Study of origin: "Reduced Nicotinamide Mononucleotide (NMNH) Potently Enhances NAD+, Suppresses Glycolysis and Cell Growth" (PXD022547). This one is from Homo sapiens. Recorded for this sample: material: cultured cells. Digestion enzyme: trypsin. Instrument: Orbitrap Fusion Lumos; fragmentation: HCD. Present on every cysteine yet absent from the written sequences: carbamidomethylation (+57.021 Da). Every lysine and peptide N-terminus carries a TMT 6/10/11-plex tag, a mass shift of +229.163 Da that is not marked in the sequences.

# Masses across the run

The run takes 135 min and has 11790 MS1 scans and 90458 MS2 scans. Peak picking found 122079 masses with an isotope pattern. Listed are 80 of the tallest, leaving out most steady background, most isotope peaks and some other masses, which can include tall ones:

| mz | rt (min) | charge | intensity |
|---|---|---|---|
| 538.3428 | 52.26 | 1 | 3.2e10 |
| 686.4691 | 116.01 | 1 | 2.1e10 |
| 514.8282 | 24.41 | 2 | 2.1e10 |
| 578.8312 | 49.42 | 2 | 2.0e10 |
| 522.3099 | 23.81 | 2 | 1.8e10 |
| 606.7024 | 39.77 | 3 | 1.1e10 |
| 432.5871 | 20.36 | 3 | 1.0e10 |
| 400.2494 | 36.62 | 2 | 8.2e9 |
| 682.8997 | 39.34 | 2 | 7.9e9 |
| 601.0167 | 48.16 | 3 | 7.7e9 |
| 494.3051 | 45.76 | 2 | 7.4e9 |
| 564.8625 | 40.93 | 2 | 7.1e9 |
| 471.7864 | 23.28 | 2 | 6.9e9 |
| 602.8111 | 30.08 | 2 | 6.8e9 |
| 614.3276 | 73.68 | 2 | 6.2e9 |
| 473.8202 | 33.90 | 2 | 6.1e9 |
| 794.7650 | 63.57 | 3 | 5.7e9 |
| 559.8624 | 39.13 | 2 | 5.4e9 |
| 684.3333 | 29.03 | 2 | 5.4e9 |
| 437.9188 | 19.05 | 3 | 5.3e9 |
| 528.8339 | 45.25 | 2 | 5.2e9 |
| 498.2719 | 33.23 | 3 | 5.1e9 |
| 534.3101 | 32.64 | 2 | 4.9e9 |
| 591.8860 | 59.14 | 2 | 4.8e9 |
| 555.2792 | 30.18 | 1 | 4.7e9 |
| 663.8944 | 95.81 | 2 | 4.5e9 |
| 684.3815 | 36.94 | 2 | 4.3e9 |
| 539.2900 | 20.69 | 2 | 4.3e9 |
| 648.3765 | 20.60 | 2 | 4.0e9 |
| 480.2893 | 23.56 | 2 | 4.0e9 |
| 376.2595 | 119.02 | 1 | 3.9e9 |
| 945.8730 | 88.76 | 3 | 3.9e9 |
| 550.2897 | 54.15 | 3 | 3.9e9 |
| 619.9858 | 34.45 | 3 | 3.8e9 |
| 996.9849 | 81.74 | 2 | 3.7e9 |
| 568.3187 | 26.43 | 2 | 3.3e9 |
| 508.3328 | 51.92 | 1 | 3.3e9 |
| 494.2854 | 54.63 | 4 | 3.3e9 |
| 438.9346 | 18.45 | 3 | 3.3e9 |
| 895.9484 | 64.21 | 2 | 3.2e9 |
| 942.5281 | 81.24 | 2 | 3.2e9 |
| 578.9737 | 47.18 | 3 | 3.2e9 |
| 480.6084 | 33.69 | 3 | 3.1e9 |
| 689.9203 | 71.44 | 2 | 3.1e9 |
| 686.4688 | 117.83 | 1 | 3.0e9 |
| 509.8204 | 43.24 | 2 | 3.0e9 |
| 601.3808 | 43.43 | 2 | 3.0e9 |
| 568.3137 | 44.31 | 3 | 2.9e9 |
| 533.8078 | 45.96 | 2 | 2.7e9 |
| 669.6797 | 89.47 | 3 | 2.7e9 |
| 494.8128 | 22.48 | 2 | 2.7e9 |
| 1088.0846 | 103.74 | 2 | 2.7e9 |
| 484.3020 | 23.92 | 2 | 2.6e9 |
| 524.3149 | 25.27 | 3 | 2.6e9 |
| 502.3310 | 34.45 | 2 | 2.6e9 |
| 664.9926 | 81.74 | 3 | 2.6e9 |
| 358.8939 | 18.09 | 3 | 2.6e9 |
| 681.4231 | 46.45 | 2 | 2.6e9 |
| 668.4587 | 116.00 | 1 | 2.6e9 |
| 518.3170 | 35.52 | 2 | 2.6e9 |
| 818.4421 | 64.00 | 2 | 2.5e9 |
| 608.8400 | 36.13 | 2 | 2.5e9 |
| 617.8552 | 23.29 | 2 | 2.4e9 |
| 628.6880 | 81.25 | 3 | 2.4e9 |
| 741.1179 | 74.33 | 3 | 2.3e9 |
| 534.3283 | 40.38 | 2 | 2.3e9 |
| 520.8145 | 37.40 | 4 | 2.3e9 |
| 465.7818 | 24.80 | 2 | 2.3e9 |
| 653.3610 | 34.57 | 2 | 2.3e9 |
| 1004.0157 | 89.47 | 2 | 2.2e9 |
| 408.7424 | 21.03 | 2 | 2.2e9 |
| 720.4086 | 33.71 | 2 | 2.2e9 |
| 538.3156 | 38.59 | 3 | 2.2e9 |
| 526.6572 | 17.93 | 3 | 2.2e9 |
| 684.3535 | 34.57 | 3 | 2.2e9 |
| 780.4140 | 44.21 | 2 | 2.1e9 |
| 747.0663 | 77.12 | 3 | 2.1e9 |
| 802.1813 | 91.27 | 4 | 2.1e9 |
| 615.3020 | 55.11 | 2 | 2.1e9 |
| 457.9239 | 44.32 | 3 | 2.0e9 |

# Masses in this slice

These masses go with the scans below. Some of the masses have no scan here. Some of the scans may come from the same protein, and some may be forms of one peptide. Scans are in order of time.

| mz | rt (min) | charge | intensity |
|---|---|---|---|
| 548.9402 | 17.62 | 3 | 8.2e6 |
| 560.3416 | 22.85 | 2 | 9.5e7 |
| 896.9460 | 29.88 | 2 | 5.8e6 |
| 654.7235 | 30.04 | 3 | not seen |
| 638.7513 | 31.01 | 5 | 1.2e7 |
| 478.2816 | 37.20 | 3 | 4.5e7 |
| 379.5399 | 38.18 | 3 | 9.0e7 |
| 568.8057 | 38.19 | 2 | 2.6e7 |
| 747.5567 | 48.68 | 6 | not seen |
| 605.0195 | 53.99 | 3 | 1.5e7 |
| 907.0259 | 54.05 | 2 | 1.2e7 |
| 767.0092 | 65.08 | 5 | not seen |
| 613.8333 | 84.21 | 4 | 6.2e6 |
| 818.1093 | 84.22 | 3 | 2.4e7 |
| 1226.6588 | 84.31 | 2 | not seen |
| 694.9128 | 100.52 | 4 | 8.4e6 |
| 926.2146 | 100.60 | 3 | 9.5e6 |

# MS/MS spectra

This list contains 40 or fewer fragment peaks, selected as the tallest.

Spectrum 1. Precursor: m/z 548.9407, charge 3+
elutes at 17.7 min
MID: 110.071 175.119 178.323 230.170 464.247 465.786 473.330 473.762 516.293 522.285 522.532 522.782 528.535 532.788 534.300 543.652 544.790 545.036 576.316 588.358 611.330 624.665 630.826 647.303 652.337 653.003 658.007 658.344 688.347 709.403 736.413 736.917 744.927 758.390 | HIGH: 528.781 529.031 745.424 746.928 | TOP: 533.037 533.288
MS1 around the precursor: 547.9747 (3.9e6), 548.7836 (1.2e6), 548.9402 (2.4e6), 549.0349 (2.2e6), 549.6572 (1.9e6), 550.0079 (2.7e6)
Identified fragments: 175.119 = y1 +R, 647.303 = y6, 464.247 = b7^2, 230.170 = intact tag
Best match: RPQGGSDAPSGACR [uncertain]
From: Zinc finger protein 414 (ZNF414, Q96IQ9), if the peptide is right

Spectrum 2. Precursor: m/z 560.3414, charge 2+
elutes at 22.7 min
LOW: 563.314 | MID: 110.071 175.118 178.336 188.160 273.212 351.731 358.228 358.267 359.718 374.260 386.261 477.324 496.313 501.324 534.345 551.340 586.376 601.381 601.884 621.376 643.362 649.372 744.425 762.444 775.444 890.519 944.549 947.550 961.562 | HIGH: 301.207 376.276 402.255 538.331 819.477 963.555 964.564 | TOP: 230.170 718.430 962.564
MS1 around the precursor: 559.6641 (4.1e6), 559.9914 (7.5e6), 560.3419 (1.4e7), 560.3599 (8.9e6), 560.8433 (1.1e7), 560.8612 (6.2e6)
Identified fragments: 376.276 = y1 +K, 477.324 = y2 +T, 621.376 = y4 +GS, 718.430 = y5 +P, 359.718 = y5^2, 819.477 = y6 +T, 301.207 = b1 +A, 402.255 = b2 +T, 643.362 = b5 +PGS, 358.267 = y1-H2O, 273.212 = a1, 374.260 = a2, 551.340 = precursor-H2O^2, 230.170 = intact tag
Best match: ATPGSTK [secure]
From: DNA-directed RNA polymerase I subunit RPA34 (POLR1G, O15446)

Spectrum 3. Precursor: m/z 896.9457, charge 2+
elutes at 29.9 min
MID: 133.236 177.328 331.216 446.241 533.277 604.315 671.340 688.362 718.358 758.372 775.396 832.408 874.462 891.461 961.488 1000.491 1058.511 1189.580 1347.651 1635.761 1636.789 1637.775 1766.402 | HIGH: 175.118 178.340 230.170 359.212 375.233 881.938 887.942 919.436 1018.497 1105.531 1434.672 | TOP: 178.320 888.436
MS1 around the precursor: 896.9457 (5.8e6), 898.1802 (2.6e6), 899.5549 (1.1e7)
Identified fragments: 175.118 = y1 +R, 375.233 = y3 +SL, 688.362 = y6 +PSE, 775.396 = y7 +S, 874.462 = y8 +V, 961.488 = y9 +S, 1189.580 = y11 +NN, 1347.651 = y13 +SA, 1434.672 = y14 +S, 359.212 = b1 +E, 446.241 = b2 +S, 533.277 = b3 +S, 604.315 = b4 +A, 718.358 = b5 +N, 832.408 = b6 +N, 919.436 = b7 +S, 1018.497 = b8 +V, 1105.531 = b9 +S, 671.340 = y6-NH3, 758.372 = y7-NH3, 1058.511 = y10-NH3, 1000.491 = b8-H2O, 331.216 = a1, 887.942 = precursor-H2O^2, 888.436 = precursor-NH3^2, 230.170 = intact tag
Best match: ESSANNSVSPSESLR [secure]
From: Transducin-like enhancer protein 3 (TLE3, Q04726)

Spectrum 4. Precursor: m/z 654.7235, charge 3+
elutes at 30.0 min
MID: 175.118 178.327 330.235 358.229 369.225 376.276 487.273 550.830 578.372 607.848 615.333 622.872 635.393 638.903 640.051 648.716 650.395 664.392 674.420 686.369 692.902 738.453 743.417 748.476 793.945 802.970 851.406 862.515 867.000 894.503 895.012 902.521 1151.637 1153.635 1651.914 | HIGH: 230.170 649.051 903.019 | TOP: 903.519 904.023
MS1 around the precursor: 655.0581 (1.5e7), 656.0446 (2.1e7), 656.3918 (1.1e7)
Identified fragments: 376.276 = y1 +K, 578.372 = y3 +TT, 635.393 = y4 +G, 748.476 = y5 +L, 862.515 = y6 +N, 638.903 = y8^2 +GK, 674.420 = y9^2 +A, 738.453 = y10^2 +Q, 802.970 = y11^2 +E, 358.229 = b1 +Q, 487.273 = b2 +E, 615.333 = b3 +Q, 686.369 = b4 +A, 550.830 = b6^2 +GK, 607.848 = b7^2 +N, 664.392 = b8^2 +L, 692.902 = b9^2 +G, 743.417 = b10^2 +T, 793.945 = b11^2 +T, 330.235 = a1, 648.716 = precursor-H2O^3, 649.051 = precursor-NH3^3, 230.170 = intact tag
Best match: QEQAGKNLGTTK [secure]
From: Adenylosuccinate synthetase isozyme 2 (ADSS2, P30520)

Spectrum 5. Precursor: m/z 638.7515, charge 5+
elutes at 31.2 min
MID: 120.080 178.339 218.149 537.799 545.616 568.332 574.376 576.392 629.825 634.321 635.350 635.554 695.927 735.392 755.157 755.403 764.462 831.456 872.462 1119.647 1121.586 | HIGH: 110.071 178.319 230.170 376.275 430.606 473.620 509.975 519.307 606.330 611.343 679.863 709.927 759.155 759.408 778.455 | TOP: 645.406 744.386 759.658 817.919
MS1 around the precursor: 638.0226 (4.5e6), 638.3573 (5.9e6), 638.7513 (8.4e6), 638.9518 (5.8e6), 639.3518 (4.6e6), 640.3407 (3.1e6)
Identified fragments: 376.275 = y1 +K, 574.376 = y3 +PT, 831.456 = y5 +PC, 537.799 = y7^2 +SR, 606.330 = y8^2 +H, 679.863 = y9^2 +F, 744.386 = y10^2 +E, 817.919 = y11^2 +F, 545.616 = y11^3, 634.321 = y13^3 +EH, 645.406 = b5^2, 430.606 = b5^3, 709.927 = b6^2 +E, 473.620 = b6^3, 778.455 = b7^2 +H, 519.307 = b7^3, 568.332 = b8^3 +F, 611.343 = b9^3 +E, 635.350 = precursor-NH3^5, 110.071 = imm H, 120.080 = imm F, 230.170 = intact tag, 635.554 = precursor-NH3^5 13C
Best match: KKTEDEHFEFHSRPCPTK [secure]
From: Targeting protein for Xklp2 (TPX2, Q9ULW0)

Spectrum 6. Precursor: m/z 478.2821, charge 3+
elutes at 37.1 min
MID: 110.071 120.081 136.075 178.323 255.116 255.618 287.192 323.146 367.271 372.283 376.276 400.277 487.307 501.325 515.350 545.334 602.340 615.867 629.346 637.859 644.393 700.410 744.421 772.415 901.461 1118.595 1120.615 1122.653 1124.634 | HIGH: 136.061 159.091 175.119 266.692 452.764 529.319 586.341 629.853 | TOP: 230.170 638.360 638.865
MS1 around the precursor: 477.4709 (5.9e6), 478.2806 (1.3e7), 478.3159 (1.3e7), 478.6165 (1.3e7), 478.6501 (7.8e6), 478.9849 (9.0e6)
Identified fragments: 175.119 = y1 +R, 266.692 = y2^2 +K, 452.764 = y5^2 +GWE, 287.192 = b1 +G, 400.277 = b2 +L, 529.319 = b3 +E, 586.341 = b4 +G, 772.415 = b5 +W, 901.461 = b6 +E, 515.350 = y2-NH3, 644.393 = y3-NH3, 372.283 = a2, 501.325 = a3, 744.421 = a5, 159.091 = imm W, 230.170 = intact tag
Best match: GLEGWEKR [secure]
From: Adenylosuccinate synthetase isozyme 2 (ADSS2, P30520)

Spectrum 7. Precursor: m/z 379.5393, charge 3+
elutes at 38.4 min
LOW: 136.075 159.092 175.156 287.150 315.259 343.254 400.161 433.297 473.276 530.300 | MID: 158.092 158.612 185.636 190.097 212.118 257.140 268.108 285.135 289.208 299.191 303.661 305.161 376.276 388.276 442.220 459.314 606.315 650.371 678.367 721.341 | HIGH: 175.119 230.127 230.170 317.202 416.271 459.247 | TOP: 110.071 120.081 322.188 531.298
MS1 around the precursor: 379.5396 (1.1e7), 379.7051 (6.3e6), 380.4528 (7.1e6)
Identified fragments: 175.119 = y1 +R, 322.188 = y2 +F, 459.247 = y3 +H, 230.127 = y3^2, 606.315 = y4 +F, 303.661 = y4^2, 721.341 = y5 +D, 317.202 = b1 +S, 416.271 = b2 +V, 531.298 = b3 +D, 678.367 = b4 +F, 158.092 = y1-NH3, 305.161 = y2-NH3, 442.220 = y3-NH3, 289.208 = a1, 388.276 = a2, 650.371 = a4, 257.140 = int FH-CO, 285.135 = int FH, 400.161 = int DFH, 110.071 = imm H, 120.081 = imm F, 230.170 = intact tag
Best match: SVDFHFR [secure]
From: Targeting protein for Xklp2 (TPX2, Q9ULW0)

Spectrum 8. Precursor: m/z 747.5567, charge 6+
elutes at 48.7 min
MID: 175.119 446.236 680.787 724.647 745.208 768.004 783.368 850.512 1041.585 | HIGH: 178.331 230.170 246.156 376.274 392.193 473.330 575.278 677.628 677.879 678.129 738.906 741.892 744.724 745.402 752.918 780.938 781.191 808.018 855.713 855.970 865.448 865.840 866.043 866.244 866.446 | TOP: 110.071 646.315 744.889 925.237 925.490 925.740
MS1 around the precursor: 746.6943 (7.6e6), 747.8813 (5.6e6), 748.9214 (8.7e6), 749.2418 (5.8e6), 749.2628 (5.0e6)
Identified fragments: no assignments
Best match: unassigned

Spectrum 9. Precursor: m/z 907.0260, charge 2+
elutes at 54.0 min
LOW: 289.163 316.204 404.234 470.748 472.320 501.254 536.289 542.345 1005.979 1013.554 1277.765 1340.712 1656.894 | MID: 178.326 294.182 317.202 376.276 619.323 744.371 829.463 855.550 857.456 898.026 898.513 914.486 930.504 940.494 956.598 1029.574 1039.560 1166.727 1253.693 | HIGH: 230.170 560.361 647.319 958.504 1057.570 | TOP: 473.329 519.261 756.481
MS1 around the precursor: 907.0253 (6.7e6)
Identified fragments: 376.276 = y1 +K, 473.329 = y2 +P, 560.361 = y3 +S, 756.481 = y5 +PV, 855.550 = y6 +V, 956.598 = y7 +T, 1166.727 = y9 +PL, 317.202 = b1 +S, 404.234 = b2 +S, 519.261 = b3 +D, 647.319 = b4 +Q, 744.371 = b5 +P, 857.456 = b6 +L, 958.504 = b7 +T, 1057.570 = b8 +V, 1253.693 = b10 +PV, 542.345 = y3-H2O, 1277.765 = y10-NH3, 501.254 = b3-H2O, 940.494 = b7-H2O, 1039.560 = b8-H2O, 619.323 = a4, 829.463 = a6, 930.504 = a7, 1029.574 = a8, 898.026 = precursor-H2O^2, 898.513 = precursor-NH3^2, 230.170 = intact tag
Best match: SSDQPLTVPVSPK [secure]
From: Targeting protein for Xklp2 (TPX2, Q9ULW0)

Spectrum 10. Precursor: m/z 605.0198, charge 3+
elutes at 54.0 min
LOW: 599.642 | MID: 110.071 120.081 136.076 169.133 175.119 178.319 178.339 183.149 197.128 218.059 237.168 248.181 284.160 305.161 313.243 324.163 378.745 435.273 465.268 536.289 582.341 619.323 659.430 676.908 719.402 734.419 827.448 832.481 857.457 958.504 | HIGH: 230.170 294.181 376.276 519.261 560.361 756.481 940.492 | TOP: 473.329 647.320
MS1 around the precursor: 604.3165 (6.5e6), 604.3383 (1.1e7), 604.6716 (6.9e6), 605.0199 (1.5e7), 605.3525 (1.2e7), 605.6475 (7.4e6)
Same neutral mass as scan 9, in a different charge state and at about the same time. Shared peaks include that scan's b3, b4, b6, b7, y1, y2, y3 and y5.
Identified fragments: 376.276 = y1 +K, 473.329 = y2 +P, 237.168 = y2^2, 560.361 = y3 +S, 659.430 = y4 +V, 756.481 = y5 +P, 378.745 = y5^2, 519.261 = b3 +SSD, 647.320 = b4 +Q, 857.457 = b6 +PL, 958.504 = b7 +T, 940.492 = b7-H2O, 619.323 = a4, 169.133 = int VP-CO, 197.128 = int VP, 284.160 = int PVS, 230.170 = intact tag
Best match: SSDQPLTVPVSPK [secure]
From: Targeting protein for Xklp2 (TPX2, Q9ULW0)

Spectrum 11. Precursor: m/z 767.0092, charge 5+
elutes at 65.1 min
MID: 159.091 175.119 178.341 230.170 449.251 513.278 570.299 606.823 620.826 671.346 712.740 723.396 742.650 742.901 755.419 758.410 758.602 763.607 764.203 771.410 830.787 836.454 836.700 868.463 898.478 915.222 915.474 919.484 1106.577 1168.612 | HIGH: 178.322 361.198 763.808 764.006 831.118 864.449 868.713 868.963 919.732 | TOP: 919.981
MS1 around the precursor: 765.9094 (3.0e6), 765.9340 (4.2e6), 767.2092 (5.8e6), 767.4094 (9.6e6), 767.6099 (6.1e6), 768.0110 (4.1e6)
Identified fragments: 175.119 = y1 +R, 361.198 = y2 +W, 755.419 = y14^3, 830.787 = y16^3 +PE, 449.251 = b5^2, 513.278 = b6^2 +Q, 570.299 = b7^2 +N, 620.826 = b8^2 +T, 671.346 = b9^2 +T, 763.607 = precursor-NH3^5, 159.091 = imm W, 230.170 = intact tag, 763.808 = precursor-NH3^5 13C, 764.006 = precursor-NH3^5 13C2, 764.203 = precursor-NH3^5 13C3, 831.118 = y16^3 13C
Best match: RPNWNQNTTPEELKQAEKDNFLEWR [probable]
From: Large subunit GTPase 1 homolog (LSG1, Q9H089)

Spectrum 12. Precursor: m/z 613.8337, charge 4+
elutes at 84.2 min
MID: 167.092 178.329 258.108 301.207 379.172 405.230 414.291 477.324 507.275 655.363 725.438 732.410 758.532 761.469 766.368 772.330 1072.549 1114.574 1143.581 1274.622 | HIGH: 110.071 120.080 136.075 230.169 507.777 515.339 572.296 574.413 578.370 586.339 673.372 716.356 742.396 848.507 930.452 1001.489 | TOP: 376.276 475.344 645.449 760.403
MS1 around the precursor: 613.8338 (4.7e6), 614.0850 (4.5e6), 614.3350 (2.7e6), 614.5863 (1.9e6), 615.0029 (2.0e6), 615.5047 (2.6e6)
Identified fragments: 376.276 = y1 +K, 475.344 = y2 +V, 574.413 = y3 +V, 645.449 = y4 +A, 758.532 = y5 +I, 301.207 = b1 +A, 414.291 = b2 +L, 586.339 = b4 +GD, 673.372 = b5 +S, 760.403 = b6 +S, 1072.549 = b9 +PSQ, 1143.581 = b10 +A, 1274.622 = b11 +M, 742.396 = b6-H2O, 732.410 = a6, 258.108 = int QE, 136.075 = imm Y, 230.169 = intact tag
Best match: ALGDSSPSQAMQEYIAVVK [secure]
From: Acyl-CoA-binding domain-containing protein 6 (ACBD6, Q9BR61)

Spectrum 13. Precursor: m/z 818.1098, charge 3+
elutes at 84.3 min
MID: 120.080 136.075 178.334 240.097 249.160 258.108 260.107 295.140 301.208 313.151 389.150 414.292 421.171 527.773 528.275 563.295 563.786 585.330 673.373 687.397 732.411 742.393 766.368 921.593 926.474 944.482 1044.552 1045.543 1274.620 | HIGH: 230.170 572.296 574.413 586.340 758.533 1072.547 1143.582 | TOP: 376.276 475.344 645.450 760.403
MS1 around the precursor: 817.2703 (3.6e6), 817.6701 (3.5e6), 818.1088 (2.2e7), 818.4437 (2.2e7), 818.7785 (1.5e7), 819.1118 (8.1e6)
Same neutral mass as scan 12, at another charge and at about the same time. Shared peaks include scan 12's b9, b10, b11, y1, y2, y3, y4 and y5.
Identified fragments: 376.276 = y1 +K, 475.344 = y2 +V, 574.413 = y3 +V, 645.450 = y4 +A, 758.533 = y5 +I, 921.593 = y6 +Y, 301.208 = b1 +A, 414.292 = b2 +L, 586.340 = b4 +GD, 673.373 = b5 +S, 760.403 = b6 +S, 944.482 = b8 +PS, 1072.547 = b9 +Q, 1143.582 = b10 +A, 1274.620 = b11 +M, 742.393 = b6-H2O, 926.474 = b8-H2O, 732.411 = a6, 1044.552 = a9, 240.097 = int QE-H2O, 258.108 = int QE, 260.107 = int MQ, 295.140 = int PSQ-H2O, 313.151 = int PSQ, 389.150 = int MQE, 421.171 = int QEY, 136.075 = imm Y, 230.170 = intact tag
Best match: ALGDSSPSQAMQEYIAVVK [secure]
From: Acyl-CoA-binding domain-containing protein 6 (ACBD6, Q9BR61)

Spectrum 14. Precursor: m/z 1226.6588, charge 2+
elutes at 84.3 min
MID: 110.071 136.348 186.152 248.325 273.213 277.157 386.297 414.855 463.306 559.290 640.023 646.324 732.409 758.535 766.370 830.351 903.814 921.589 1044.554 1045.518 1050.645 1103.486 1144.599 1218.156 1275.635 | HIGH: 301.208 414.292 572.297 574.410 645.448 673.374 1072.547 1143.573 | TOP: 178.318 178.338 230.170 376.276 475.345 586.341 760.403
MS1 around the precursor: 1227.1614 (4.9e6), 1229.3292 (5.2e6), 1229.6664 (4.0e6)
The same neutral mass as scan 12, in a different charge state and at about the same time. Shared peaks include scan 12's b5, b6, b9, y1, y2, y3, y4 and y5.
Identified fragments: 376.276 = y1 +K, 475.345 = y2 +V, 574.410 = y3 +V, 645.448 = y4 +A, 758.535 = y5 +I, 921.589 = y6 +Y, 1050.645 = y7 +E, 301.208 = b1 +A, 414.292 = b2 +L, 586.341 = b4 +GD, 673.374 = b5 +S, 760.403 = b6 +S, 1072.547 = b9 +PSQ, 273.213 = a1, 386.297 = a2, 732.409 = a6, 1044.554 = a9, 1218.156 = precursor-NH3^2, 277.157 = int YI, 230.170 = intact tag
Best match: ALGDSSPSQAMQEYIAVVK [secure]
From: Acyl-CoA-binding domain-containing protein 6 (ACBD6, Q9BR61)

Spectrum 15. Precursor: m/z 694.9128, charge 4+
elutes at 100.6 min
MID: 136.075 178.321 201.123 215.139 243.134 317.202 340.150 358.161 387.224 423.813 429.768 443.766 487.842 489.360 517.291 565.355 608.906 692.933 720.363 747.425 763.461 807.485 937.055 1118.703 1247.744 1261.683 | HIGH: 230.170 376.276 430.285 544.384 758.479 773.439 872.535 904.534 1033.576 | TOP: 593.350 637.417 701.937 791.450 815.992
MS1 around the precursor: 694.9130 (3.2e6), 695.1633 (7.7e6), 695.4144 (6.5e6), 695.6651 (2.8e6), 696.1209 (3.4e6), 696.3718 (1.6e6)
Identified fragments: 376.276 = y1 +K, 489.360 = y2 +L, 423.813 = y3^2 +K, 487.842 = y4^2 +Q, 544.384 = y5^2 +L, 608.906 = y6^2 +E, 637.417 = y7^2 +G, 701.937 = y8^2 +E, 758.479 = y9^2 +I, 815.992 = y10^2 +D, 872.535 = y11^2 +I, 937.055 = y12^2 +E, 317.202 = b1 +S, 430.285 = b2 +I, 593.350 = b3 +Y, 791.450 = b5 +PT, 904.534 = b6 +L, 1033.576 = b7 +E, 1261.683 = b9 +ID, 692.933 = y8-H2O^2, 807.485 = y10-NH3^2, 773.439 = b5-H2O, 565.355 = a3, 215.139 = int TL, 243.134 = int LE, 340.150 = int EID-H2O, 358.161 = int EID, 136.075 = imm Y, 230.170 = intact tag
Best match: SIYPTLEIDIEGELQKLK [secure]
From: Adenylosuccinate synthetase isozyme 2 (ADSS2, P30520)

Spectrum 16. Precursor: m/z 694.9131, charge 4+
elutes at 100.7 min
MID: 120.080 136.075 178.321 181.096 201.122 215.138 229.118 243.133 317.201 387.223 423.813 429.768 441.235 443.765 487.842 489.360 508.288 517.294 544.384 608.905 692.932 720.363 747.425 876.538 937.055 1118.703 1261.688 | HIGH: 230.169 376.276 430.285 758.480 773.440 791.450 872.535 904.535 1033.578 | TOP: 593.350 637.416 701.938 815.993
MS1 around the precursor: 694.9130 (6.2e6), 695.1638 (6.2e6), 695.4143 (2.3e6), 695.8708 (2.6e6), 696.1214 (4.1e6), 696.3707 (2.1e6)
The same precursor as scan 15 and at about the same time. The peaks in common include that scan's y5^2, y6^2, y7^2, y8^2, y9^2, y10^2, y11^2 and y12^2.
Identified fragments: 376.276 = y1 +K, 489.360 = y2 +L, 423.813 = y3^2 +K, 487.842 = y4^2 +Q, 544.384 = y5^2 +L, 608.905 = y6^2 +E, 637.416 = y7^2 +G, 701.938 = y8^2 +E, 758.480 = y9^2 +I, 815.993 = y10^2 +D, 872.535 = y11^2 +I, 937.055 = y12^2 +E, 317.201 = b1 +S, 430.285 = b2 +I, 593.350 = b3 +Y, 791.450 = b5 +PT, 904.535 = b6 +L, 1033.578 = b7 +E, 1261.688 = b9 +ID, 692.932 = y8-H2O^2, 773.440 = b5-H2O, 876.538 = a6, 201.122 = int ID-CO, 215.138 = int TL, 229.118 = int ID, 243.133 = int LE, 441.235 = int PTLE, 136.075 = imm Y, 230.169 = intact tag
Best match: SIYPTLEIDIEGELQKLK [secure]
From: Adenylosuccinate synthetase isozyme 2 (ADSS2, P30520)

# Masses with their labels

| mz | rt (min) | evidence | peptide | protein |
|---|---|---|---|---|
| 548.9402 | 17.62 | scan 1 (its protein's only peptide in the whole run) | RPQGGSDAPSGACR (uncertain) | ZNF414, if the peptide is right (rests on one peptide) |
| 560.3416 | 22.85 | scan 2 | ATPGSTK | POLR1G |
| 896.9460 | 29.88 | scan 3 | ESSANNSVSPSESLR | TLE3 |
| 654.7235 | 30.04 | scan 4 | QEQAGKNLGTTK | ADSS2 |
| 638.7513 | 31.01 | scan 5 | KKTEDEHFEFHSRPCPTK | TPX2 |
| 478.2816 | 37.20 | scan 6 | GLEGWEKR | ADSS2 |
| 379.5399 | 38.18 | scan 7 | SVDFHFR | TPX2 |
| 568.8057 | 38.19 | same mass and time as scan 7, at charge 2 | SVDFHFR | TPX2 |
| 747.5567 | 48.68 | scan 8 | unknown | - |
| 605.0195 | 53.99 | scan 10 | SSDQPLTVPVSPK | TPX2 |
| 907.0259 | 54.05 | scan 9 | SSDQPLTVPVSPK | TPX2 |
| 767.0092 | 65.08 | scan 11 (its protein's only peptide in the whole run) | RPNWNQNTTPEELKQAEKDNFLEWR | LSG1 (rests on one peptide) |
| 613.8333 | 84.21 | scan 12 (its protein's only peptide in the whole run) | ALGDSSPSQAMQEYIAVVK | ACBD6 (rests on one peptide) |
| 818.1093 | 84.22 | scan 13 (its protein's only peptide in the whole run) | ALGDSSPSQAMQEYIAVVK | ACBD6 (rests on one peptide) |
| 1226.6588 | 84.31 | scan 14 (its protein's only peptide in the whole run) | ALGDSSPSQAMQEYIAVVK | ACBD6 (rests on one peptide) |
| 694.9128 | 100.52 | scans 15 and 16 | SIYPTLEIDIEGELQKLK | ADSS2 |
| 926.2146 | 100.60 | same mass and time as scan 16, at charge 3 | SIYPTLEIDIEGELQKLK | ADSS2 |

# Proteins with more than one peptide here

- Scans 4, 6, 15 and 16: 3 peptides of Adenylosuccinate synthetase isozyme 2 (ADSS2, P30520). These scans cover residues 119-126, 152-163 and 204-221 of its 456 residues.
- Scans 5, 7, 9 and 10: 3 peptides of Targeting protein for Xklp2 (TPX2, Q9ULW0). These scans cover residues 257-263, 448-465 and 728-740 of its 747 residues.